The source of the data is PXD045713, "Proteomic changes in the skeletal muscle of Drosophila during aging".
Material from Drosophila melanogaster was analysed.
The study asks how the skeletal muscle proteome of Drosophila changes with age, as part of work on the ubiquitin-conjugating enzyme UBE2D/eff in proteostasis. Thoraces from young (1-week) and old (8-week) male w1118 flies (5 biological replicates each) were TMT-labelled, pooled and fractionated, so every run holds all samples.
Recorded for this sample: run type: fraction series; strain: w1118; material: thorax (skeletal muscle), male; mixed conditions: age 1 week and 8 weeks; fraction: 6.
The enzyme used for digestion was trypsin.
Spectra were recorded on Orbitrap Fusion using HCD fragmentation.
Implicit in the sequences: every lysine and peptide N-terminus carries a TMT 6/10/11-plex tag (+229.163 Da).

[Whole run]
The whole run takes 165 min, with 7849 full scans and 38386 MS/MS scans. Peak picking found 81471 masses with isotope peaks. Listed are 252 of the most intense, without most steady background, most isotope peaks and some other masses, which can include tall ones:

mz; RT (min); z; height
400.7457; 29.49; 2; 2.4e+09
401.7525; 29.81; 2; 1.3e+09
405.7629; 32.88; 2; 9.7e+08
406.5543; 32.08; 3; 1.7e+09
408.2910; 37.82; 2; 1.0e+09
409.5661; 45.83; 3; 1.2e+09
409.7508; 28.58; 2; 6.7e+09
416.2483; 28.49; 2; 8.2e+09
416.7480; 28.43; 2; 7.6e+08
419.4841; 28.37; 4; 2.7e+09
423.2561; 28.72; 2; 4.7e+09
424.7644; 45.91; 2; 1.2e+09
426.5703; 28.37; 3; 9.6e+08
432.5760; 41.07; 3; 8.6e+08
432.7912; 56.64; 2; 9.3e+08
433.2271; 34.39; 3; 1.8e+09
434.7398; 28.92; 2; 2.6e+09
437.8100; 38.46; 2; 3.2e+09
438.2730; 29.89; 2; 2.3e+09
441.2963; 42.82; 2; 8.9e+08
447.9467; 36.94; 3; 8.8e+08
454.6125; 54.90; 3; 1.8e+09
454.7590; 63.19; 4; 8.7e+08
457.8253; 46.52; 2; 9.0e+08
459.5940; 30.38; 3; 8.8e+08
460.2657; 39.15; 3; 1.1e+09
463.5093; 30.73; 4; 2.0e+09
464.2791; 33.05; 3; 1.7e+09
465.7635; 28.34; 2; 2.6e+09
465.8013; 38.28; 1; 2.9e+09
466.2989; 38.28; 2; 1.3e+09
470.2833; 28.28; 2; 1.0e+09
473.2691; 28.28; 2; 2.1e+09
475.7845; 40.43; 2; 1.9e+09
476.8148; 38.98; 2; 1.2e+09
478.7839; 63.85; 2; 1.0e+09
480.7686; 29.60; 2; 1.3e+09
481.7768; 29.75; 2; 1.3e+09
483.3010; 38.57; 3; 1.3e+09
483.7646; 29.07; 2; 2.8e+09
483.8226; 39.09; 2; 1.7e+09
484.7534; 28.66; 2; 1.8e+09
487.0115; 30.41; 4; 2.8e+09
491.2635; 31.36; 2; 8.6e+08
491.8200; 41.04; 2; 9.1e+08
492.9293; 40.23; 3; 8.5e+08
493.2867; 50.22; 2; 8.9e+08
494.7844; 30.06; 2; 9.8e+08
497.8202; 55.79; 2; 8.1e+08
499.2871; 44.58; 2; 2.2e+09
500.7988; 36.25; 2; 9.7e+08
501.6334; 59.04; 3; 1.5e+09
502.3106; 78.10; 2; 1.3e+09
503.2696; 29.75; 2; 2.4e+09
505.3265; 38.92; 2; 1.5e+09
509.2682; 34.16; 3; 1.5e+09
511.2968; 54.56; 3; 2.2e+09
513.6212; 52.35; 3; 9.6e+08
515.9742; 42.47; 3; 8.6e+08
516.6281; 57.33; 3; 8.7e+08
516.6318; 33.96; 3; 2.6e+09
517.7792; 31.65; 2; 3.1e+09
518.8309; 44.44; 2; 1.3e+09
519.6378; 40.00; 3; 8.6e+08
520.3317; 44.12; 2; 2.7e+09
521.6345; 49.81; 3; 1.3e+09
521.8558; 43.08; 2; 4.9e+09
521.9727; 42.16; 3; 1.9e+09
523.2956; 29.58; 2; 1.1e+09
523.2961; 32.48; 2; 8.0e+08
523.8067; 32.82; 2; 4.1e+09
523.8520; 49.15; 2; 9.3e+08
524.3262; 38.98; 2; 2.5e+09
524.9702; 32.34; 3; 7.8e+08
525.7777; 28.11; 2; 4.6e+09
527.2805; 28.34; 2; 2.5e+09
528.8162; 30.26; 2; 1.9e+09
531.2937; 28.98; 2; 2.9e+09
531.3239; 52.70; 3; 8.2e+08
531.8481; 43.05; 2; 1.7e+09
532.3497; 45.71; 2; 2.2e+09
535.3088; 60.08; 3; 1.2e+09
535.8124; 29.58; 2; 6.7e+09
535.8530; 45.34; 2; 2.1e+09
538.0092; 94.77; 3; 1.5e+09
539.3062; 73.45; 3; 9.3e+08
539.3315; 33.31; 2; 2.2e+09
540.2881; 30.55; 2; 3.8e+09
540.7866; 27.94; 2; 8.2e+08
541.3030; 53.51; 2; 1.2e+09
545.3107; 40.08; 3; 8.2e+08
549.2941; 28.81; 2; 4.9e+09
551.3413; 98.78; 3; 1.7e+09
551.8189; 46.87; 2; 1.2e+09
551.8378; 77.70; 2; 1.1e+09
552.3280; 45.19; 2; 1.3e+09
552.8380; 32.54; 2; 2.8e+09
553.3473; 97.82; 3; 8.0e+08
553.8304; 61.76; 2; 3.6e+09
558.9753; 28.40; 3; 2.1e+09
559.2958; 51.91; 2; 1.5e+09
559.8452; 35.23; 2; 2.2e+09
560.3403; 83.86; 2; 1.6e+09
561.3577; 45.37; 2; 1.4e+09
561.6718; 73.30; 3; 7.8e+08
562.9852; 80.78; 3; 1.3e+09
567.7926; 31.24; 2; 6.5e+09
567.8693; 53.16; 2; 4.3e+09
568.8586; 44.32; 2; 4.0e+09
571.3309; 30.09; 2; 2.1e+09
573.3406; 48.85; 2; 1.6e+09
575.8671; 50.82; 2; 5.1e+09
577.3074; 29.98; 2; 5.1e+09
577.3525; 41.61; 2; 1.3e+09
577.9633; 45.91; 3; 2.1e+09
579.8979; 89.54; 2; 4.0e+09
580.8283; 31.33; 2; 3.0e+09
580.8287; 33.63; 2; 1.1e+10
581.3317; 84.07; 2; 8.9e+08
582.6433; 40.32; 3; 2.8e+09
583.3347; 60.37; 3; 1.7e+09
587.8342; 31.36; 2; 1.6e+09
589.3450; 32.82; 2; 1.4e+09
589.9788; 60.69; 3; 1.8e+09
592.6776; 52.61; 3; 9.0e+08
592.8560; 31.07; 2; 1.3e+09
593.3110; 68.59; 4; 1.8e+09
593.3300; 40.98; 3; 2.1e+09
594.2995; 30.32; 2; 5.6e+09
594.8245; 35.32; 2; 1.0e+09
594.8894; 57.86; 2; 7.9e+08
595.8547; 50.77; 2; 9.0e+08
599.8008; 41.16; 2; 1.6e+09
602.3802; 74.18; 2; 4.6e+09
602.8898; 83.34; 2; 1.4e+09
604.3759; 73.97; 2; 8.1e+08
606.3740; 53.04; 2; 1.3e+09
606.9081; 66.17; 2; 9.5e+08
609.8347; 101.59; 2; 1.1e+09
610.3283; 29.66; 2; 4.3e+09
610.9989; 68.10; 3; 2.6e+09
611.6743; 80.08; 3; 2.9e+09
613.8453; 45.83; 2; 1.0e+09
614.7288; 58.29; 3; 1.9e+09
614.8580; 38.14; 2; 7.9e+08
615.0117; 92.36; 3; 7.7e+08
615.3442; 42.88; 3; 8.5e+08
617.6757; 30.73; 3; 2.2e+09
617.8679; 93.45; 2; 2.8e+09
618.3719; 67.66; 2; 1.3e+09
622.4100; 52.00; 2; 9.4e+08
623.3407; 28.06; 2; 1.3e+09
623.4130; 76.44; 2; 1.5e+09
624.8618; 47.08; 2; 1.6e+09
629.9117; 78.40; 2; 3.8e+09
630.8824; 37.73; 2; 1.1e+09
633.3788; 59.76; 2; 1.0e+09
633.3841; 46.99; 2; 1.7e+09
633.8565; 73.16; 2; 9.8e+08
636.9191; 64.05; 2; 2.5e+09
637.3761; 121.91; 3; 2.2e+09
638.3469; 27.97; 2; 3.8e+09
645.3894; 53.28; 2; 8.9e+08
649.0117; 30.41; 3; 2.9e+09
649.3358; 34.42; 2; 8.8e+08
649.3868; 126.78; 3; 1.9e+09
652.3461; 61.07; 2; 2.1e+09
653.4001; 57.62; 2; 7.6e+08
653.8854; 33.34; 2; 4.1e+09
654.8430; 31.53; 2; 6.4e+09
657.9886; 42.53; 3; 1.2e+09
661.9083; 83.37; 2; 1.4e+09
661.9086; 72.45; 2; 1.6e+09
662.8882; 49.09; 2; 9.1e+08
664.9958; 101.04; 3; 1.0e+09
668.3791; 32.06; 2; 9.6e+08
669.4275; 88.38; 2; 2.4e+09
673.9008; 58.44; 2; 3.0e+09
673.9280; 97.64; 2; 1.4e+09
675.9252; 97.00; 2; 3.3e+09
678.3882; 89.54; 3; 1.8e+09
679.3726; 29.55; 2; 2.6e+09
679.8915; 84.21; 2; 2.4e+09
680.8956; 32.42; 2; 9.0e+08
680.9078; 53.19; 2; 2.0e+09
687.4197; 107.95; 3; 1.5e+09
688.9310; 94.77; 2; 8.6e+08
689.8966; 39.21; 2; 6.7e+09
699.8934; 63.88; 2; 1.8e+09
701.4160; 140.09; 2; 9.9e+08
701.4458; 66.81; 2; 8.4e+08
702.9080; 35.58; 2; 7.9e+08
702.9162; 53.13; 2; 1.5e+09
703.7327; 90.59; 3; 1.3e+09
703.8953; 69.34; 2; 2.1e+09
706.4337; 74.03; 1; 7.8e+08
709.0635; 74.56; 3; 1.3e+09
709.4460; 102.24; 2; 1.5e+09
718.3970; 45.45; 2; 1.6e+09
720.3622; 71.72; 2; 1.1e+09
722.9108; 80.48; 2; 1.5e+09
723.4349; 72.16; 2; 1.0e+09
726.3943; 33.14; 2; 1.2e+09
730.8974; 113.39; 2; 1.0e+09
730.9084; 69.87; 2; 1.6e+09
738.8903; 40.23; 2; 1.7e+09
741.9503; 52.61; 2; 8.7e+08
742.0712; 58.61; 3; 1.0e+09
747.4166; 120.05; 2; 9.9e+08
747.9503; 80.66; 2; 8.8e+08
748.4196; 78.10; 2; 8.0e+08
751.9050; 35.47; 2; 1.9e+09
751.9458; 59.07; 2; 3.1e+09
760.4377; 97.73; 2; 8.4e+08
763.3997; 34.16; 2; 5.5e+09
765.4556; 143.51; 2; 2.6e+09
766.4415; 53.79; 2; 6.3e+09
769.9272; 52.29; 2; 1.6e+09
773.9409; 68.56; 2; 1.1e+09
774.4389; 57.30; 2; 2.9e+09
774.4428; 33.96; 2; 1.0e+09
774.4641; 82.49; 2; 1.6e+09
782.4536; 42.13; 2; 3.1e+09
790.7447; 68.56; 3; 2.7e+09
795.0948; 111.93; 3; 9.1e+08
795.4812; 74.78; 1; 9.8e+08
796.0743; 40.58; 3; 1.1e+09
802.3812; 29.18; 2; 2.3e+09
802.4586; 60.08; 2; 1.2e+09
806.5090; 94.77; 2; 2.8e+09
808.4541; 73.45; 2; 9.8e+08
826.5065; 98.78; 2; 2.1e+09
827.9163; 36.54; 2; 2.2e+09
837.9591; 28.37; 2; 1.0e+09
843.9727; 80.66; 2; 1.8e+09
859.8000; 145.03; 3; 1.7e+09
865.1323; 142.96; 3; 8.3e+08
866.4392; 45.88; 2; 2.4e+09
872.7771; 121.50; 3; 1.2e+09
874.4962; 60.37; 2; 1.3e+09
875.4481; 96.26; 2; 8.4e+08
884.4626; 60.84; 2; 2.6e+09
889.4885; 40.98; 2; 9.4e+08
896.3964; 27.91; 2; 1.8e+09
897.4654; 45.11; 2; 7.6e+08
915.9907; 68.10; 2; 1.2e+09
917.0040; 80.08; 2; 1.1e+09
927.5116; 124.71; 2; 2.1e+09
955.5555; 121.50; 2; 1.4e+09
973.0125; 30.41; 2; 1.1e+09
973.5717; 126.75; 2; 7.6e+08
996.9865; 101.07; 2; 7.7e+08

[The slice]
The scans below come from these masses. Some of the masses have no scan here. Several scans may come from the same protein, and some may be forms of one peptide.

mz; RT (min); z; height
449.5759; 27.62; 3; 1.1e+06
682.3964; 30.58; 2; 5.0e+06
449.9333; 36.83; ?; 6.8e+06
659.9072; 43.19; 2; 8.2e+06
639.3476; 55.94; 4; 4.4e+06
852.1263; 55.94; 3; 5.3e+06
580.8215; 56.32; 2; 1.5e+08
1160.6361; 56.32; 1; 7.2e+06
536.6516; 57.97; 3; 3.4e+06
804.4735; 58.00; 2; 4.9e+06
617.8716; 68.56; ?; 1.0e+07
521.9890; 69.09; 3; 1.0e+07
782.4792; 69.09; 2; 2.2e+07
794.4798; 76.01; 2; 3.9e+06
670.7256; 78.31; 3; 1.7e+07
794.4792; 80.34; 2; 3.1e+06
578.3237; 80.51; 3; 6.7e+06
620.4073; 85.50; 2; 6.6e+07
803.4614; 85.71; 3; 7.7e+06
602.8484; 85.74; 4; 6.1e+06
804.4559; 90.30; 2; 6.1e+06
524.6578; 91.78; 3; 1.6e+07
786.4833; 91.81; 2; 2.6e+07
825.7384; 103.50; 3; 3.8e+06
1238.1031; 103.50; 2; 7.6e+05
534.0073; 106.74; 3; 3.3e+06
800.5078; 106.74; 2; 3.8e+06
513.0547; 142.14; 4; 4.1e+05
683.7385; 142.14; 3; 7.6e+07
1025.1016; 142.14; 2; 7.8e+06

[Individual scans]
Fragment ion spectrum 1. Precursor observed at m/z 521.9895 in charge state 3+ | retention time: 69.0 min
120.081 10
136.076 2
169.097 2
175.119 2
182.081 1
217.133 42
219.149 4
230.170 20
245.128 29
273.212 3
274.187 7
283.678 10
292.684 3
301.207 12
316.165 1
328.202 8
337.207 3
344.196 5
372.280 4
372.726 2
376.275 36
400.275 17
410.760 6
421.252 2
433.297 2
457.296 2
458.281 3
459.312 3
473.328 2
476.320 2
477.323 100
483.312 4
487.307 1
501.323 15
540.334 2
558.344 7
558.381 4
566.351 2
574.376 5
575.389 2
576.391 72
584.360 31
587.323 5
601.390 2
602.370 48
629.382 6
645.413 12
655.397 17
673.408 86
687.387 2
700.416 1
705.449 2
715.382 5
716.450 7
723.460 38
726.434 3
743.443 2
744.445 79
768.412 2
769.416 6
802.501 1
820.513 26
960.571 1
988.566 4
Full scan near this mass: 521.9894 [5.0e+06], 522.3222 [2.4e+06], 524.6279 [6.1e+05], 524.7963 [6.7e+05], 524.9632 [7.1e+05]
Labelled peaks:
- 120.081: imm F
- 169.097: internal-AP
- 217.133: internal-PF-CO
- 230.170: cleaved tag
- 245.128: internal-PF
- 273.212: a1
- 301.207: b1
- 316.165: internal-APF
- 344.196: internal-PFV
- 372.280: a2
- 376.275: y1
- 400.275: b2
- 410.760: y5++
- 459.312: y2-H2O
- 473.328: a3
- 477.323: y2
- 483.312: b3-H2O
- 501.323: b3
- 558.381: y3-H2O
- 574.376: a4
- 576.391: y3
- 584.360: b4-H2O
- 602.370: b4
- 645.413: a5
- 655.397: b5-H2O
- 673.408: b5
- 705.449: y4-H2O
- 716.450: a6
- 723.460: y4
- 726.434: b6-H2O
- 744.445: b6
- 802.501: y5-H2O
- 820.513: y5
- 960.571: a8
- 988.566: b8
Candidate peptides:
1. AVTTAAPFVTK (firm)

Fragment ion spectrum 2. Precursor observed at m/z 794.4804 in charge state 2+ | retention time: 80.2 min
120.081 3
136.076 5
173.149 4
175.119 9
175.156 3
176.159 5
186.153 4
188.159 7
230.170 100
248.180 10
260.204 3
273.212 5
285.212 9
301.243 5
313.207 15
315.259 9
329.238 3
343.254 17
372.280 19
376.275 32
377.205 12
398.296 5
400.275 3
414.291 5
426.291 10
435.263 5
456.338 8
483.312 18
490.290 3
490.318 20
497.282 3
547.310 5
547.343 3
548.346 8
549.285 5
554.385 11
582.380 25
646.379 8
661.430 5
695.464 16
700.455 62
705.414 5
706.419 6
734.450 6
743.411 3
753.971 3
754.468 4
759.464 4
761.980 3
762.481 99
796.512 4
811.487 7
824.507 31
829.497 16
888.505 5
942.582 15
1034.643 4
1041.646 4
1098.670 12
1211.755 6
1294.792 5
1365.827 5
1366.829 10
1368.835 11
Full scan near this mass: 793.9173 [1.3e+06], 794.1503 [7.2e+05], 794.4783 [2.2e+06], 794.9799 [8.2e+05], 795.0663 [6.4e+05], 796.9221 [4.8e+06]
Labelled peaks:
- 230.170: cleaved tag
- 376.275: y1
- 377.205: b1
- 426.291: b2-CH4SO
- 483.312: b3-CH4SO
- 490.290: b2
- 490.318: y2
- 547.310: b3
- 582.380: b4-CH4SO
- 646.379: b4
- 695.464: b5-CH4SO
- 700.455: y4
- 759.464: b5
- 762.481: precursor-CH4SO++
- 811.487: y5-H2O
- 824.507: b6-CH4SO
- 829.497: y5
- 888.505: b6
- 942.582: y6
- 1034.643: b8-CH4SO
- 1041.646: y7
- 1098.670: y8
- 1211.755: y9
Candidate peptides:
1. M(ox)IGVIEPINK (firm)

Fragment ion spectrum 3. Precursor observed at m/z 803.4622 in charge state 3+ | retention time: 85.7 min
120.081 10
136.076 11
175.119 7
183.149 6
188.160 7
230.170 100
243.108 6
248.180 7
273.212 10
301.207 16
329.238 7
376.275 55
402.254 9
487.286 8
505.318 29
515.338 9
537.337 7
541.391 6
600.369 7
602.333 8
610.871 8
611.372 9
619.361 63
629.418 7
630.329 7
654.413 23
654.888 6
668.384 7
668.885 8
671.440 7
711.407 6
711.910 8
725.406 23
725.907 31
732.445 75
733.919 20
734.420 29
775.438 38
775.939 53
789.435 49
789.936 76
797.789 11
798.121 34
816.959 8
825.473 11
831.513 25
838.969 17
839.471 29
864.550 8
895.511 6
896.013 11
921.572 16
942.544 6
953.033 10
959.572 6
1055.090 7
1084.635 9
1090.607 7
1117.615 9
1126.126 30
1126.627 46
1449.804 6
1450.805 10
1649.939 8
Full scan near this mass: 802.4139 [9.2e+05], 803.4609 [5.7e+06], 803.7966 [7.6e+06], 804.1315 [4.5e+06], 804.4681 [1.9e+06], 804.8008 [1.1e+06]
Labelled peaks:
- 120.081: imm F
- 136.076: imm Y
- 230.170: cleaved tag
- 243.108: internal-NQ
- 273.212: a1
- 301.207: b1
- 376.275: y1
- 402.254: b2
- 505.318: y2
- 515.338: b3
- 602.333: y3-NH3
- 619.361: y3
- 654.413: b4-NH3
- 668.384: b10++
- 668.885: b10++ 13C
- 671.440: b4
- 725.406: b11++
- 725.907: b11++ 13C
- 732.445: y4
- 789.435: b12++
- 789.936: b12++ 13C
- 797.789: precursor-NH3+++
- 831.513: y5
- 838.969: b13++
- 839.471: b13++ 13C
- 864.550: b6-NH3
- 895.511: b14++
- 896.013: b14++ 13C
- 921.572: b7-NH3
- 942.544: y6-NH3
- 959.572: y6
- 1084.635: b8-NH3
- 1449.804: b11
- 1450.805: b11 13C
Candidate peptides:
1. ATIRPIGYFSNQVLNEK (firm)

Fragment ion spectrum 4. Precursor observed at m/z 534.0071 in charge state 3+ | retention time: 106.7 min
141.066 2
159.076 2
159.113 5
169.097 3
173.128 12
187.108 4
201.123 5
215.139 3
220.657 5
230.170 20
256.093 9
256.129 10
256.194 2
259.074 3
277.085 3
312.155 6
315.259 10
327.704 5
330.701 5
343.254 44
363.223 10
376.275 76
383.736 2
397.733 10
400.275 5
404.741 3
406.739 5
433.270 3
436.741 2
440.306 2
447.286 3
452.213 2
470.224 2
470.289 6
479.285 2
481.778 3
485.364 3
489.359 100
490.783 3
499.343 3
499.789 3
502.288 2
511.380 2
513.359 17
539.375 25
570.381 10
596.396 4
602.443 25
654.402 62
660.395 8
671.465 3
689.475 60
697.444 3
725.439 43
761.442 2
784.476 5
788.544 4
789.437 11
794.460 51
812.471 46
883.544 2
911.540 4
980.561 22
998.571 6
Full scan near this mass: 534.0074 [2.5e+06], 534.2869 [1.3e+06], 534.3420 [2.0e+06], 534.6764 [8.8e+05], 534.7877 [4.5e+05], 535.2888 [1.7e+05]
Labelled peaks:
- 141.066: internal-AS-H2O
- 159.076: internal-AS
- 159.113: internal-SV-CO
- 169.097: internal-SV-H2O
- 173.128: internal-SL-CO
- 187.108: internal-SV
- 201.123: internal-SL
- 230.170: cleaved tag
- 312.155: internal-PVD
- 315.259: a1
- 343.254: b1
- 376.275: y1
- 440.306: b2
- 470.224: internal-PVDAS
- 489.359: y2
- 511.380: a3
- 539.375: b3
- 602.443: y3
- 654.402: b4
- 671.465: y4-H2O
- 689.475: y4
- 697.444: a5
- 725.439: b5
- 784.476: a6
- 788.544: y5
- 794.460: b6-H2O
- 812.471: b6
- 883.544: a7
- 911.540: b7
- 980.561: b8-H2O
- 998.571: b8
Candidate peptides:
1. IPVDASVSLLK (firm)

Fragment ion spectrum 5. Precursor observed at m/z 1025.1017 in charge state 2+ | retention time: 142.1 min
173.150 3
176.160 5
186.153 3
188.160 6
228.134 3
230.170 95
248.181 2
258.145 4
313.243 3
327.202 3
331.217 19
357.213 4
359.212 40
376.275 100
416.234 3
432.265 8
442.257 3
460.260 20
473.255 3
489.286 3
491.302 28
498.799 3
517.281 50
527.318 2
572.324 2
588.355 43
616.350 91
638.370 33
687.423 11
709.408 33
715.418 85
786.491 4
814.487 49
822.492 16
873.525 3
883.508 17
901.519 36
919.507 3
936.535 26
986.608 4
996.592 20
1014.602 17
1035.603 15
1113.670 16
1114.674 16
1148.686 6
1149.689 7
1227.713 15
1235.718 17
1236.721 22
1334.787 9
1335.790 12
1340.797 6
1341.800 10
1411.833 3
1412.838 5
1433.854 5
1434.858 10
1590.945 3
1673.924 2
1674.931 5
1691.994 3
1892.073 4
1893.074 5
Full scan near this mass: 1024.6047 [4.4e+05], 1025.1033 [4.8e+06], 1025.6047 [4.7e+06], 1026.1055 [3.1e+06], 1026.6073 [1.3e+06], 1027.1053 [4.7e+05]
Labelled peaks:
- 228.134: internal-NL
- 230.170: cleaved tag
- 258.145: internal-TGV
- 327.202: internal-LVN
- 331.217: a1
- 357.213: internal-TGVV
- 359.212: b1
- 376.275: y1
- 432.265: a2
- 460.260: b2
- 489.286: a3
- 491.302: y2
- 517.281: b3
- 588.355: a4
- 616.350: b4
- 638.370: y3
- 687.423: a5
- 709.408: y4
- 715.418: b5
- 786.491: a6
- 814.487: b6
- 822.492: y5
- 873.525: a7
- 883.508: b7-H2O
- 901.519: b7
- 919.507: y6-NH3
- 936.535: y6
- 986.608: a8
- 996.592: b8-H2O
- 1014.602: b8
- 1035.603: y7
- 1113.670: b9
- 1114.674: b9 13C
- 1148.686: y8
- 1149.689: y8 13C
- 1227.713: b10
- 1235.718: y9
- 1236.721: y9 13C
- 1334.787: y10
- 1335.790: y10 13C
- 1340.797: b11
- 1341.800: b11 13C
- 1411.833: b12
- 1412.838: b12 13C
- 1433.854: y11
- 1673.924: b14
Candidate peptides:
1. ETGVVVSLVNLAFDK (firm)

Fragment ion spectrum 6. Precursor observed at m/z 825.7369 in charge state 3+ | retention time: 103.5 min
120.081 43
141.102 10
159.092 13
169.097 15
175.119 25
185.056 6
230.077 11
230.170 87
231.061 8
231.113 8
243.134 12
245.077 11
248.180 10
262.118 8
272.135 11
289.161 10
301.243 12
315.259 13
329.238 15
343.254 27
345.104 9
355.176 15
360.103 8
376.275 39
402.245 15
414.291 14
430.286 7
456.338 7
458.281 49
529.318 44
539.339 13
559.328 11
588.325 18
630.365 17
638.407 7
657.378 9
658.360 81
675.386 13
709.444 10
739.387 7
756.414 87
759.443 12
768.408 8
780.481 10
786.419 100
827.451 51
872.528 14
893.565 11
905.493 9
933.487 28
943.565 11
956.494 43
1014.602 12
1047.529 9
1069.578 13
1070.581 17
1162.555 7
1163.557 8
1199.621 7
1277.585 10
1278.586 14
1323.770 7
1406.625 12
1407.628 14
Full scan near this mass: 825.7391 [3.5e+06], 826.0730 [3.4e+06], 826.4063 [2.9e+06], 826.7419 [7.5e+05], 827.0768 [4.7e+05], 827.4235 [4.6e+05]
Labelled peaks:
- 120.081: imm F
- 141.102: internal-AP-CO
- 159.092: imm W
- 169.097: internal-AP
- 175.119: y1
- 230.077: internal-ND
- 230.170: cleaved tag
- 231.061: internal-DD
- 243.134: internal-EL
- 245.077: internal-DE
- 262.118: internal-FN
- 272.135: y2-NH3
- 289.161: y2
- 315.259: a1
- 343.254: b1
- 345.104: internal-NDD
- 355.176: internal-PAW
- 360.103: internal-DDE
- 402.245: y3
- 430.286: a2
- 458.281: b2
- 529.318: b3
- 588.325: y4
- 630.365: a4
- 658.360: b4
- 739.387: y6-NH3
- 756.414: y6
- 768.408: b5-H2O
- 786.419: b5
- 827.451: y7
- 905.493: a6
- 933.487: b6
- 956.494: y8
- 1047.529: b7
- 1069.578: y9
- 1070.581: y9 13C
- 1162.555: b8
- 1163.557: b8 13C
- 1277.585: b9
- 1278.586: b9 13C
- 1406.625: b10
- 1407.628: b10 13C
Candidate peptides:
1. LDAEQFNDDELEAPAWLNR (firm)

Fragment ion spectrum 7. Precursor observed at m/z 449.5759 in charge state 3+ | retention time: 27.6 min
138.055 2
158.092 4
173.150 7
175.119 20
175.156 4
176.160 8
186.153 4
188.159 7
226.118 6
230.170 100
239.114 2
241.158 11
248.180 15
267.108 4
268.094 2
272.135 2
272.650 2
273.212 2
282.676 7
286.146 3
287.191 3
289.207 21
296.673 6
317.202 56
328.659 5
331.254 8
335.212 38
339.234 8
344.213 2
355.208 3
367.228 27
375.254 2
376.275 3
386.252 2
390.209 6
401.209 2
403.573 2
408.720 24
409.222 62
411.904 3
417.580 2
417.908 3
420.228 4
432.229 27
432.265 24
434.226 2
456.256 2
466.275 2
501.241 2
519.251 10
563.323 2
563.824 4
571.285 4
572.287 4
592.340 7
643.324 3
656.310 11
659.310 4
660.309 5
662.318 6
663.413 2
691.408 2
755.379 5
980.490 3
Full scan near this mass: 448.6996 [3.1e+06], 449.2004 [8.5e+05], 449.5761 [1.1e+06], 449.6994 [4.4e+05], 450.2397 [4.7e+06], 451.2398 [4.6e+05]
Labelled peaks:
- 158.092: y1-NH3
- 175.119: y1
- 230.170: cleaved tag
- 272.135: y2-NH3
- 296.673: b3++
- 328.659: y5++
- 339.234: a1
- 367.228: b1
- 390.209: y3
- 501.241: y4-H2O
- 519.251: y4
- 592.340: b3
- 656.310: y5
- 663.413: a4
- 691.408: b4
- 755.379: y6
- 980.490: y8
Candidate peptides:
1. HPQVHETNR (firm)

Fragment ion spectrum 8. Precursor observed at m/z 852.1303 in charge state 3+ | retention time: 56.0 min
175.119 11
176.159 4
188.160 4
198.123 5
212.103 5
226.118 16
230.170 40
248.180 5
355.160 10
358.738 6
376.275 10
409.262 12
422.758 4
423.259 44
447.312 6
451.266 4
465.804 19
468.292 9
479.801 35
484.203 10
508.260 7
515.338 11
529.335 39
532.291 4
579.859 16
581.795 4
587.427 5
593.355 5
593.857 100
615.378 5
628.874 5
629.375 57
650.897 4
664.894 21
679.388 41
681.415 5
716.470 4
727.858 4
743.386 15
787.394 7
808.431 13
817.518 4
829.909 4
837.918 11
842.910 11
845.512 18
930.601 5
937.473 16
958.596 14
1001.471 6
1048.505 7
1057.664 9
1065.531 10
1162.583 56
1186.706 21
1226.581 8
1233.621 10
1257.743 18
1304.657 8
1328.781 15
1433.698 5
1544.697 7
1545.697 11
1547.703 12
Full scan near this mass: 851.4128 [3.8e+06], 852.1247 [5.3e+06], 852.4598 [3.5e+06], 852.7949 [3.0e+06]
Labelled peaks:
- 175.119: y1
- 198.123: internal-PQ-CO
- 212.103: internal-PN
- 226.118: internal-PQ
- 230.170: cleaved tag
- 355.160: internal-PQE
- 358.738: b2++
- 423.259: b3++
- 468.292: y4-CH4SO
- 479.801: b4++
- 484.203: internal-PQEE
- 529.335: b5++
- 532.291: y4
- 587.427: b1
- 593.857: b6++
- 629.375: b7++
- 664.894: b8++
- 679.388: y6-CH4SO
- 716.470: b2
- 743.386: y6
- 808.431: y7-CH4SO
- 817.518: a3
- 845.512: b3
- 930.601: a4
- 937.473: y8-CH4SO
- 958.596: b4
- 1001.471: y8
- 1057.664: b5
- 1065.531: y9-CH4SO
- 1162.583: y10-CH4SO
- 1186.706: b6
- 1226.581: y10
- 1233.621: y11-CH4SO
- 1257.743: b7
- 1304.657: y12-CH4SO
- 1328.781: b8
- 1433.698: y13-CH4SO
Candidate peptides:
1. KEEIVEAAPQEEPNPLM(ox)R (good)

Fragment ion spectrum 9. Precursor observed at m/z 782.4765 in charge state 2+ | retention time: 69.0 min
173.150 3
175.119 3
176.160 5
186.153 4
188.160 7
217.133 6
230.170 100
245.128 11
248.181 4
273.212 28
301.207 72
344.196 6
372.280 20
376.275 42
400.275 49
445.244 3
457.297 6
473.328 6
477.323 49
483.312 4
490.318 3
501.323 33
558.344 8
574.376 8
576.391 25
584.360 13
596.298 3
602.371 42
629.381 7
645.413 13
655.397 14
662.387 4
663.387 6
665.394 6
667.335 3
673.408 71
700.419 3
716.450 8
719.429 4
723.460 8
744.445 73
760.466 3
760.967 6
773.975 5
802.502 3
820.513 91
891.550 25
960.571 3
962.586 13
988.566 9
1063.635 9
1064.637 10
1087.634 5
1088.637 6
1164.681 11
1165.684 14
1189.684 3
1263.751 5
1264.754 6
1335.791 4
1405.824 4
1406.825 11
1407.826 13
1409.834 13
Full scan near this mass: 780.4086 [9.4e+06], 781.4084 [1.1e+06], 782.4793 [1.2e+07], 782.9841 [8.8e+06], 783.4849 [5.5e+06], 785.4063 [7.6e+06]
Same neutral mass as scan 1, in a different charge state and at about the same time. Shared peaks include that scan's b5, b6, b8, y1, y2, y3, y4 and y5.
Labelled peaks:
- 217.133: internal-PF-CO
- 230.170: cleaved tag
- 245.128: internal-PF
- 273.212: a1
- 301.207: b1
- 344.196: internal-PFV
- 372.280: a2
- 376.275: y1
- 400.275: b2
- 445.244: internal-PFVT
- 473.328: a3
- 477.323: y2
- 483.312: b3-H2O
- 501.323: b3
- 574.376: a4
- 576.391: y3
- 584.360: b4-H2O
- 602.371: b4
- 645.413: a5
- 655.397: b5-H2O
- 673.408: b5
- 716.450: a6
- 723.460: y4
- 744.445: b6
- 802.502: y5-H2O
- 820.513: y5
- 891.550: y6
- 960.571: a8
- 962.586: y7
- 988.566: b8
- 1063.635: y8
- 1064.637: y8 13C
- 1087.634: b9
- 1088.637: b9 13C
- 1164.681: y9
- 1165.684: y9 13C
- 1263.751: y10
- 1264.754: y10 13C
Candidate peptides:
1. AVTTAAPFVTK (firm)

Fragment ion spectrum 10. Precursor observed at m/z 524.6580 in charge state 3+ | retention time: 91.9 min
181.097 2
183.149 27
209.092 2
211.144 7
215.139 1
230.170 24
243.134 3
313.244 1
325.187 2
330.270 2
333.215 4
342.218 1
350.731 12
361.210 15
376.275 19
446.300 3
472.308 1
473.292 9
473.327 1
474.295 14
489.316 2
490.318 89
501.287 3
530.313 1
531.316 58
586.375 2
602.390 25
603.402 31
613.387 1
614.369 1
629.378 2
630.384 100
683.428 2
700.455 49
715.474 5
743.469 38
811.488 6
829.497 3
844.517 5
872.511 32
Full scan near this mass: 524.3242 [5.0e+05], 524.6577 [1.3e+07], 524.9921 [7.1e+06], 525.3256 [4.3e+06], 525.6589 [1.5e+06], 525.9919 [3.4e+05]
Relative to scan 2, the neutral mass is about 15.99 Da lighter. Recurring here: that scan's y1, y2, y4 and y5. Shifted by that mass: that scan's b1 to 361.210, b2 to 474.295, b3 to 531.316, b4 to 630.384, b5 to 743.469.
Labelled peaks:
- 183.149: internal-PI-CO
- 211.144: internal-PI
- 215.139: internal-IE-CO
- 230.170: cleaved tag
- 243.134: internal-IE
- 325.187: internal-PIN
- 333.215: a1
- 342.218: y4-NH3++
- 350.731: y4++
- 361.210: b1
- 376.275: y1
- 446.300: a2
- 472.308: y2-H2O
- 473.292: y2-NH3
- 474.295: b2
- 490.318: y2
- 531.316: b3
- 586.375: y3-NH3
- 602.390: a4
- 603.402: y3
- 630.384: b4
- 683.428: y4-NH3
- 700.455: y4
- 715.474: a5
- 743.469: b5
- 811.488: y5-H2O
- 829.497: y5
- 844.517: a6
- 872.511: b6
Candidate peptides:
1. MIGVIEPINK (firm)

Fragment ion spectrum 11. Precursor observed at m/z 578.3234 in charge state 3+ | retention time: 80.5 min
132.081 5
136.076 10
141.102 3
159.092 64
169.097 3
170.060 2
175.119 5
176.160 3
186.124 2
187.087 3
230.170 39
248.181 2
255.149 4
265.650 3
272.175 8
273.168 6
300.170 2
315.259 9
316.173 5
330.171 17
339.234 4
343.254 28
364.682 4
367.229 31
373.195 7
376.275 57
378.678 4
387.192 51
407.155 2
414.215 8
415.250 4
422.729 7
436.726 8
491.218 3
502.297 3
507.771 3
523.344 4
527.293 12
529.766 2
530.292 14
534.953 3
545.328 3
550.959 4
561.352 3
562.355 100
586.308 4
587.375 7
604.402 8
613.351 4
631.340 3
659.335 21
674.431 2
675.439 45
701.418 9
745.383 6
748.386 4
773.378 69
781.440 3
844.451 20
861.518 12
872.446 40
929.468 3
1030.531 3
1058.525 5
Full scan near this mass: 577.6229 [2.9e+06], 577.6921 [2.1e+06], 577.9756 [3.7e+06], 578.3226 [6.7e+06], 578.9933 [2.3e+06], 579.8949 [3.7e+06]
Labelled peaks:
- 136.076: imm Y
- 159.092: imm W
- 230.170: cleaved tag
- 265.650: b2++
- 272.175: internal-WL-CO
- 273.168: y2-NH3++
- 300.170: internal-WL
- 330.171: b3++
- 339.234: a1
- 367.229: b1
- 376.275: y1
- 378.678: b4-NH3++
- 387.192: b4++
- 407.155: internal-YEN
- 436.726: b5++
- 502.297: a2
- 529.766: b6++
- 530.292: b2
- 545.328: y2-NH3
- 562.355: y2
- 586.308: b7++
- 631.340: a3
- 659.335: b3
- 675.439: y3
- 745.383: a4
- 773.378: b4
- 844.451: a5
- 861.518: y4
- 872.446: b5
- 1030.531: a6
- 1058.525: b6
Candidate peptides:
1. HYENVWLWK (firm)

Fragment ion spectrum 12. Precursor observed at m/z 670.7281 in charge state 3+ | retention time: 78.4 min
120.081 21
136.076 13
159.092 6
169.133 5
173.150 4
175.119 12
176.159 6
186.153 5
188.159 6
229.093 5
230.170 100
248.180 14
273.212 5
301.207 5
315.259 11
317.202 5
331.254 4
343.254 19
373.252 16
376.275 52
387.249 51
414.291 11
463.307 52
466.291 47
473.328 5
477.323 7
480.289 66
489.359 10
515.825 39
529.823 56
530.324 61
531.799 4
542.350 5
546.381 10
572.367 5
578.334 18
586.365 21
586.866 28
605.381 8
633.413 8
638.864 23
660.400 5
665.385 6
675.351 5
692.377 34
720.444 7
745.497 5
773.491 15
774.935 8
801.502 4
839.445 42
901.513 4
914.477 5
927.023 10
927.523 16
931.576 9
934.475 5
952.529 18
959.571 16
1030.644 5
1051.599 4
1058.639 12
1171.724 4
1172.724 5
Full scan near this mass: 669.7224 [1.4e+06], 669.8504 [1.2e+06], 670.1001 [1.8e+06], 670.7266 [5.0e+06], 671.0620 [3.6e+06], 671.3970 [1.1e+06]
Labelled peaks:
- 120.081: imm F
- 159.092: imm W
- 230.170: cleaved tag
- 376.275: y1
- 387.249: b3++
- 463.307: y2
- 480.289: b4++
- 529.823: b5++
- 530.324: b5++ 13C
- 578.334: y3
- 586.365: b6++
- 586.866: b6++ 13C
- 675.351: y4-NH3
- 692.377: y4
- 745.497: a3
- 773.491: b3
- 839.445: y5
- 931.576: a4
- 952.529: y6
- 959.571: b4
- 1030.644: a5
- 1051.599: y7
- 1058.639: b5
- 1171.724: b6
- 1172.724: b6 13C
Candidate peptides:
1. KGEWVIFNDSK (firm)

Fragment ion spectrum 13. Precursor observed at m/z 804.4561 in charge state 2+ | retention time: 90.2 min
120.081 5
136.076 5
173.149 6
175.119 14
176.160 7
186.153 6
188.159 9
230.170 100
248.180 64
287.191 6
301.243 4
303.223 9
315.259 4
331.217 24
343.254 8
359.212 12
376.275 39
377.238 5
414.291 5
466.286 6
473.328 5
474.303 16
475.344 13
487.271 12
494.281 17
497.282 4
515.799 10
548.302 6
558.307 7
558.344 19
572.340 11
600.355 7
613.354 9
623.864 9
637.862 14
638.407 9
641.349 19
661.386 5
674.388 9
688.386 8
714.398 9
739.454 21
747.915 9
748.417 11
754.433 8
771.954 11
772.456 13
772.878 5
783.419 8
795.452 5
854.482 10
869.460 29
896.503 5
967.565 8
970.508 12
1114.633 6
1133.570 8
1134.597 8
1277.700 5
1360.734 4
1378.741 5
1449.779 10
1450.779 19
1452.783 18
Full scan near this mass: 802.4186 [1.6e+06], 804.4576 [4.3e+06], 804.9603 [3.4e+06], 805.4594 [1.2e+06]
Labelled peaks:
- 120.081: imm F
- 136.076: imm Y
- 230.170: cleaved tag
- 303.223: a1
- 331.217: b1
- 376.275: y1
- 466.286: a2
- 475.344: y2
- 494.281: b2
- 613.354: a3
- 638.407: y3
- 641.349: b3
- 739.454: y4
- 754.433: b4
- 795.452: precursor-H2O++
- 854.482: y5
- 869.460: b5
- 967.565: y6
- 970.508: b6
- 1114.633: y7
- 1133.570: b7
- 1277.700: y8
Candidate peptides:
1. TYFLDTYVK (firm)

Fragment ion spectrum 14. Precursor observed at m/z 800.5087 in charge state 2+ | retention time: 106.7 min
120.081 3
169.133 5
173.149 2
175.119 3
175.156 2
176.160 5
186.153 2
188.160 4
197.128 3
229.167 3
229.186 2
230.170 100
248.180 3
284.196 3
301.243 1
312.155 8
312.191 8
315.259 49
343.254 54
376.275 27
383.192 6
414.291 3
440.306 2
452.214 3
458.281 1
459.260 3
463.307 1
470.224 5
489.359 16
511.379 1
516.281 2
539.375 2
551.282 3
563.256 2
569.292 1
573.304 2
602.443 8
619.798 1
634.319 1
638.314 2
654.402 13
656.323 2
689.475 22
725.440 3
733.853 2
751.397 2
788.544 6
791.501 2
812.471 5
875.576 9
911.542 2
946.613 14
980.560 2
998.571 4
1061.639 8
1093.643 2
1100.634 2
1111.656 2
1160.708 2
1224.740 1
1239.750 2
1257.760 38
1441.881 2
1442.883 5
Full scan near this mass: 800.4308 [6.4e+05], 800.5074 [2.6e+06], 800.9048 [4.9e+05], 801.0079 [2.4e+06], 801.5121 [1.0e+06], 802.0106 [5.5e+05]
The same neutral mass as scan 4, at another charge and at about the same time. The peaks in common include scan 4's b6, b7, b8, y1, y2, y3, y4 and y5.
Labelled peaks:
- 169.133: internal-PV-CO
- 197.128: internal-PV
- 230.170: cleaved tag
- 312.155: internal-PVD
- 315.259: a1
- 343.254: b1
- 376.275: y1
- 383.192: internal-PVDA
- 440.306: b2
- 470.224: internal-PVDAS
- 489.359: y2
- 511.379: a3
- 539.375: b3
- 569.292: internal-PVDASV
- 602.443: y3
- 654.402: b4
- 689.475: y4
- 725.440: b5
- 788.544: y5
- 791.501: precursor-H2O++
- 812.471: b6
- 875.576: y6
- 911.542: b7
- 946.613: y7
- 980.560: b8-H2O
- 998.571: b8
- 1061.639: y8
- 1093.643: b9-H2O
- 1111.656: b9
- 1160.708: y9
- 1224.740: b10
- 1239.750: y10-H2O
- 1257.760: y10
Candidate peptides:
1. IPVDASVSLLK (firm)

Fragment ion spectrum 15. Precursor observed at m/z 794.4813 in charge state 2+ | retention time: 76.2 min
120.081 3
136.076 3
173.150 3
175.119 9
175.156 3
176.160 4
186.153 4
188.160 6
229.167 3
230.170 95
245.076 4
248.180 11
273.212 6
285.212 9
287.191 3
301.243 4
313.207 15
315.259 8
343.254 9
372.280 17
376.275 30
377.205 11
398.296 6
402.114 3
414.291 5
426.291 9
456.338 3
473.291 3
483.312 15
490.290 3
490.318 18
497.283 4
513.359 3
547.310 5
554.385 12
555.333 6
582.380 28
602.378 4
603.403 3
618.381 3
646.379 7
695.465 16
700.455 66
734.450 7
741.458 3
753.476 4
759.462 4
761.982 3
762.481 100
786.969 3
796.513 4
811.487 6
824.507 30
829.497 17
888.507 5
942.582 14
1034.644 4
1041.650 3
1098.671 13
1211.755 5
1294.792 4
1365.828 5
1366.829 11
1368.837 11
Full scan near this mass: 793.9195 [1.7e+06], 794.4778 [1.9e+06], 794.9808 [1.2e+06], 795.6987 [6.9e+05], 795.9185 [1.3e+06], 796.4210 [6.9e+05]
The same precursor as scan 2, but 4 min earlier. The peaks in common include that scan's y1, y2, y4, y5, y6, y7, y8 and y9.
Labelled peaks:
- 230.170: cleaved tag
- 376.275: y1
- 377.205: b1
- 426.291: b2-CH4SO
- 473.291: y2-NH3
- 483.312: b3-CH4SO
- 490.290: b2
- 490.318: y2
- 547.310: b3
- 582.380: b4-CH4SO
- 603.403: y3
- 618.381: a4
- 646.379: b4
- 695.465: b5-CH4SO
- 700.455: y4
- 741.458: b5-H2O
- 759.462: b5
- 762.481: precursor-CH4SO++
- 811.487: y5-H2O
- 824.507: b6-CH4SO
- 829.497: y5
- 888.507: b6
- 942.582: y6
- 1034.644: b8-CH4SO
- 1041.650: y7
- 1098.671: y8
- 1211.755: y9
Candidate peptides:
1. M(ox)IGVIEPINK (firm)

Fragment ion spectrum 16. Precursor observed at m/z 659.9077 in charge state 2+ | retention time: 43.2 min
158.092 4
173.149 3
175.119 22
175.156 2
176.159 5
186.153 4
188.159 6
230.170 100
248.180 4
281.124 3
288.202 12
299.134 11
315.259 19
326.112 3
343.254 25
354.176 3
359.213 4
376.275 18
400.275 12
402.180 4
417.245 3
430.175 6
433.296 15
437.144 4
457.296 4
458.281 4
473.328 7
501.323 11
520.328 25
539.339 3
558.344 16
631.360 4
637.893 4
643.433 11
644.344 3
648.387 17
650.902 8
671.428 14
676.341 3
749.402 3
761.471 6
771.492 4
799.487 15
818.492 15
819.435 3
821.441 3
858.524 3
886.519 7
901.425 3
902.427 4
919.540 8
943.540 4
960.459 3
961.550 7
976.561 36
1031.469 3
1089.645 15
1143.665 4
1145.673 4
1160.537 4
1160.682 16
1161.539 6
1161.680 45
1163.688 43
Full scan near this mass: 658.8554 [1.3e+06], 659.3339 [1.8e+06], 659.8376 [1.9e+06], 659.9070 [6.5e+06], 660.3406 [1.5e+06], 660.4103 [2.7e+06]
Labelled peaks:
- 230.170: cleaved tag
- 315.259: a1
- 343.254: b1
- 376.275: y1
- 400.275: b2
- 433.296: y2
- 473.328: a3
- 501.323: b3
- 520.328: y3
- 558.344: b4
- 631.360: y4-NH3
- 643.433: a5
- 648.387: y4
- 650.902: precursor-H2O++
- 671.428: b5
- 761.471: y5
- 771.492: a6
- 799.487: b6
- 818.492: y6
- 858.524: a7
- 886.519: b7
- 919.540: y7
- 943.540: b8
- 976.561: y8
Candidate peptides:
1. LGTGLQSGK (firm)

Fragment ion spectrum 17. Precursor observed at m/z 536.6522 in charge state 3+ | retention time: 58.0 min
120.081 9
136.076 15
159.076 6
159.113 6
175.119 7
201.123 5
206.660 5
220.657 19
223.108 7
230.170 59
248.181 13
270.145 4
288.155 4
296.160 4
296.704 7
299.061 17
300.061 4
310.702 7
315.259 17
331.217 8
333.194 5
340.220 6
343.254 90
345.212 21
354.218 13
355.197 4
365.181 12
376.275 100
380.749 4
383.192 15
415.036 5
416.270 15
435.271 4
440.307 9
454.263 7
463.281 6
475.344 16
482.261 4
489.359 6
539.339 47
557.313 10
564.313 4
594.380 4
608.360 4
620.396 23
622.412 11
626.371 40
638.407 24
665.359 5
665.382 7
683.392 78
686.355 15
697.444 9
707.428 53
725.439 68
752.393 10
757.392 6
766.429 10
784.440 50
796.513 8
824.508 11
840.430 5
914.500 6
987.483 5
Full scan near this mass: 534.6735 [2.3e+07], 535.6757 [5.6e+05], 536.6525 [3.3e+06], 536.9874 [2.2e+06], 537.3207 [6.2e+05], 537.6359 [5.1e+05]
Labelled peaks:
- 136.076: imm Y
- 159.076: internal-TG
- 201.123: internal-VT
- 230.170: cleaved tag
- 270.145: internal-TSV-H2O
- 288.155: internal-TSV
- 296.160: internal-PPT
- 315.259: a1
- 333.194: y4-H2O++
- 343.254: b1
- 376.275: y1
- 383.192: internal-PPTS
- 440.307: b2
- 482.261: internal-PPTSV
- 539.339: y2
- 608.360: y3-H2O
- 620.396: b4-H2O
- 626.371: y3
- 638.407: b4
- 665.382: y4-H2O
- 683.392: y4
- 697.444: a5
- 707.428: b5-H2O
- 725.439: b5
- 766.429: y5-H2O
- 784.440: y5
- 796.513: a6
- 824.508: b6
Candidate peptides:
1. IPPTSVTGSYK (firm)

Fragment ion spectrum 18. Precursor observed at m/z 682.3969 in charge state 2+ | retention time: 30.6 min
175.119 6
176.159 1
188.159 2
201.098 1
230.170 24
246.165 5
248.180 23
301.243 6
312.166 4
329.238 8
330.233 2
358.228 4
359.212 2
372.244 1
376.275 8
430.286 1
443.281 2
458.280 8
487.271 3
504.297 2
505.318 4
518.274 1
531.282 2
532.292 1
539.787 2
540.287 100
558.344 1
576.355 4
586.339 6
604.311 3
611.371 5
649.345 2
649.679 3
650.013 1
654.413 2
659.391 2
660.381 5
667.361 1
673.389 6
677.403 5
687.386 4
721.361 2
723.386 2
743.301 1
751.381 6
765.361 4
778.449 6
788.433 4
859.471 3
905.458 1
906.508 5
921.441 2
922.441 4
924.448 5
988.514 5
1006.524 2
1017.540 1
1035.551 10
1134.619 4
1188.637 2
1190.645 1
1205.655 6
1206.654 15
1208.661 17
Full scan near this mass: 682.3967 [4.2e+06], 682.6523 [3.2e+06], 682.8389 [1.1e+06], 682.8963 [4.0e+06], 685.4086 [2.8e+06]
Labelled peaks:
- 230.170: cleaved tag
- 301.243: a1
- 329.238: b1
- 376.275: y1
- 430.286: a2
- 458.280: b2
- 505.318: y2
- 518.274: y7++
- 558.344: a3
- 576.355: y3
- 586.339: b3
- 659.391: y4-H2O
- 660.381: y4-NH3
- 673.389: precursor-H2O++
- 677.403: y4
- 687.386: b4
- 778.449: y5
- 788.433: b5
- 859.471: b6
- 906.508: y6
- 988.514: b7
- 1017.540: y7-H2O
- 1035.551: y7
Candidate peptides:
1. VEQTTAEK (firm)

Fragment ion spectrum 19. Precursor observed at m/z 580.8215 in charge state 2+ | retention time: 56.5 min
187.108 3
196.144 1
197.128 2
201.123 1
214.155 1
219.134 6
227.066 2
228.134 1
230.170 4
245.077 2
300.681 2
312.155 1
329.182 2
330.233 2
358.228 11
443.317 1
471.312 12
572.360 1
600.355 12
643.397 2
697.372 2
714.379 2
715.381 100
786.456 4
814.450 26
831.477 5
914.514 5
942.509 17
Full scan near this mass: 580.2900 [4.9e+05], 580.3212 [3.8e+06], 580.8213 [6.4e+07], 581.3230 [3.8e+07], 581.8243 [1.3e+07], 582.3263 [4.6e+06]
Labelled peaks:
- 201.123: y2-H2O
- 219.134: y2
- 227.066: internal-ED-H2O
- 228.134: internal-VQ
- 230.170: cleaved tag
- 245.077: internal-ED
- 329.182: y3-H2O
- 330.233: a1
- 358.228: b1
- 443.317: a2
- 471.312: b2
- 572.360: a3
- 600.355: b3
- 697.372: b4-H2O
- 715.381: b4
- 786.456: a5
- 814.450: b5
- 914.514: a6
- 942.509: b6
Candidate peptides:
1. QLEDVQLS (firm)

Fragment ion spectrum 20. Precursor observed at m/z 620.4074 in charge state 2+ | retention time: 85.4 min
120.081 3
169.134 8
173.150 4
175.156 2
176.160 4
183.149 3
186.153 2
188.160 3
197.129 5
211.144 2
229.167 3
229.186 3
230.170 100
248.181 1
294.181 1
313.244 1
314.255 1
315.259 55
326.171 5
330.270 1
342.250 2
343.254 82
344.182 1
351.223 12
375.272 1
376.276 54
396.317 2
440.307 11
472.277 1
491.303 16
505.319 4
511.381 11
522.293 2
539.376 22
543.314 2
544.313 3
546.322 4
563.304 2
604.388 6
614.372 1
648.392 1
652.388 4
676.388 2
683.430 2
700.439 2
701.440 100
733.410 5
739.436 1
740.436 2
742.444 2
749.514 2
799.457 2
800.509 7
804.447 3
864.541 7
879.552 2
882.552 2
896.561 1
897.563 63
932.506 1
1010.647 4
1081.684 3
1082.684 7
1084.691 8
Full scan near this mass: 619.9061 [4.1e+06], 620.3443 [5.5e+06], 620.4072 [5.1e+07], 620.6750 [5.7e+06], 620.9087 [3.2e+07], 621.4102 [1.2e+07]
Labelled peaks:
- 169.134: internal-PV-CO
- 183.149: internal-PL-CO
- 197.129: internal-PV
- 211.144: internal-PL
- 230.170: cleaved tag
- 294.181: internal-PVP
- 315.259: a1
- 326.171: internal-PLD
- 343.254: b1
- 351.223: y4++
- 376.276: y1
- 440.307: b2
- 491.303: y2
- 511.381: a3
- 522.293: internal-PVPLD
- 539.376: b3
- 604.388: y3
- 683.430: y4-H2O
- 701.440: y4
- 749.514: b5
- 800.509: y5
- 864.541: b6
- 879.552: y6-H2O
- 897.563: y6
Candidate peptides:
1. LPVPLDK (firm)

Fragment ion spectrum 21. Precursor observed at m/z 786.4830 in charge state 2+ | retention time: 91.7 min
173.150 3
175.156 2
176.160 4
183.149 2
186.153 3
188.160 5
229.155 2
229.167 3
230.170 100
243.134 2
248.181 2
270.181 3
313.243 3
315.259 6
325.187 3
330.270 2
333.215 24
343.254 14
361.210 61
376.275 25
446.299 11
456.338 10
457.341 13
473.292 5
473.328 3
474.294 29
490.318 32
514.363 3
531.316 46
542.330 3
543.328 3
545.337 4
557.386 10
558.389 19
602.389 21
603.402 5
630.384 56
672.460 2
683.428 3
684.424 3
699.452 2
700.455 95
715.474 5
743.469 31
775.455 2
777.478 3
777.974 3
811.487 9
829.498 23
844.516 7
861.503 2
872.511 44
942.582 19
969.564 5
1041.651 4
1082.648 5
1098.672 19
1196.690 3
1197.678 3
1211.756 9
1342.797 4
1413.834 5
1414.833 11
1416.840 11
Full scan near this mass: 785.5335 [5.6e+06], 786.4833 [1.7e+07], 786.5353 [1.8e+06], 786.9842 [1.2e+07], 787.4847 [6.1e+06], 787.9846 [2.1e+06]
The same neutral mass as scan 10, at another charge and at about the same time. Shared peaks include scan 10's b4, b5, b6, y1, y2, y3, y4 and y5.
Labelled peaks:
- 230.170: cleaved tag
- 243.134: internal-IE
- 270.181: internal-IGV
- 325.187: internal-PIN
- 333.215: a1
- 361.210: b1
- 376.275: y1
- 446.299: a2
- 473.292: y2-NH3
- 474.294: b2
- 490.318: y2
- 531.316: b3
- 602.389: a4
- 603.402: y3
- 630.384: b4
- 683.428: y4-NH3
- 700.455: y4
- 715.474: a5
- 743.469: b5
- 777.478: precursor-H2O++
- 777.974: precursor-NH3++
- 811.487: y5-H2O
- 829.498: y5
- 844.516: a6
- 872.511: b6
- 942.582: y6
- 969.564: b7
- 1041.651: y7
- 1082.648: b8
- 1098.672: y8
- 1196.690: b9
- 1211.756: y9
Candidate peptides:
1. MIGVIEPINK (firm)

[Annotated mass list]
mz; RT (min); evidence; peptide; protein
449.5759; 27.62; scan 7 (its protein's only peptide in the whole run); HPQVHETNR; GH03273p (Q961V9) (rests on one peptide)
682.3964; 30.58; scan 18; VEQTTAEK; GH17623p (Q7K332)
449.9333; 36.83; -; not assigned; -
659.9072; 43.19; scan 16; LGTGLQSGK; Usp5
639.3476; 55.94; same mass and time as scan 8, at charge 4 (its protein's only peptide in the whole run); KEEIVEAAPQEEPNPLM(ox)R; cpx (rests on one peptide)
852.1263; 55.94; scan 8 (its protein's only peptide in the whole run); KEEIVEAAPQEEPNPLM(ox)R; cpx (rests on one peptide)
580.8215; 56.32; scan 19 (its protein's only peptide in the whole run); QLEDVQLS; Eglp4 (rests on one peptide)
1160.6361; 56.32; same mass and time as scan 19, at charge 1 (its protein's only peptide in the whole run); QLEDVQLS; Eglp4 (rests on one peptide)
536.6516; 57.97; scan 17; IPPTSVTGSYK; Mcr
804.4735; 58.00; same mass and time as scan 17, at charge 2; IPPTSVTGSYK; Mcr
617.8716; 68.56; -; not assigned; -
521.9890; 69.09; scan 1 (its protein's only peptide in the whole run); AVTTAAPFVTK; Lsd-2 (rests on one peptide)
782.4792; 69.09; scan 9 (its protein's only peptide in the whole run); AVTTAAPFVTK; Lsd-2 (rests on one peptide)
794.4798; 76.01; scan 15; M(ox)IGVIEPINK; Gip
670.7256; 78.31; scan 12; KGEWVIFNDSK; Usp5
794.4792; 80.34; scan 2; M(ox)IGVIEPINK; Gip
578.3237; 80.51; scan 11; HYENVWLWK; Mcr
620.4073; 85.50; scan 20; LPVPLDK; Usp5
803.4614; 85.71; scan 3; ATIRPIGYFSNQVLNEK; Mcr
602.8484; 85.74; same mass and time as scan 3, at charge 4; ATIRPIGYFSNQVLNEK; Mcr
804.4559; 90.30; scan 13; TYFLDTYVK; RE66124p (Q8SZQ8)
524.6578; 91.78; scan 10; MIGVIEPINK; Gip
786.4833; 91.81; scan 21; MIGVIEPINK; Gip
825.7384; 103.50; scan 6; LDAEQFNDDELEAPAWLNR; RE66124p (Q8SZQ8)
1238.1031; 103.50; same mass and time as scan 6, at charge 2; LDAEQFNDDELEAPAWLNR; RE66124p (Q8SZQ8)
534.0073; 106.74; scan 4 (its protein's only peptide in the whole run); IPVDASVSLLK; IntS11 (rests on one peptide)
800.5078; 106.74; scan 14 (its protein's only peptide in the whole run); IPVDASVSLLK; IntS11 (rests on one peptide)
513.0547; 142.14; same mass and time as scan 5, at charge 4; ETGVVVSLVNLAFDK; Gip
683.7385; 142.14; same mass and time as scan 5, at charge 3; ETGVVVSLVNLAFDK; Gip
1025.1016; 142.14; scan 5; ETGVVVSLVNLAFDK; Gip

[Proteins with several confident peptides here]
- Scans 2, 5, 10, 15 and 21: 2 peptides of Putative hydroxypyruvate isomerase (Gip, P36951). These scans cover residues 53-67 and 140-149 of its 264 residues.
- Scans 3, 11 and 17: 3 peptides of LD23292p (Mcr, Q9VLT3). These scans cover residues 191-201, 369-385 and 935-943 of its 1760 residues.
- Scans 6 and 13: 2 peptides of RE66124p (CG13657, Q8SZQ8). These scans cover residues 5-23 and 396-404 of its 422 residues.
- Scans 12, 16 and 20: 3 peptides of Ubiquitin carboxyl-terminal hydrolase (Usp5, Q9VZU7). These scans cover residues 387-395, 489-495 and 796-806 of its 827 residues.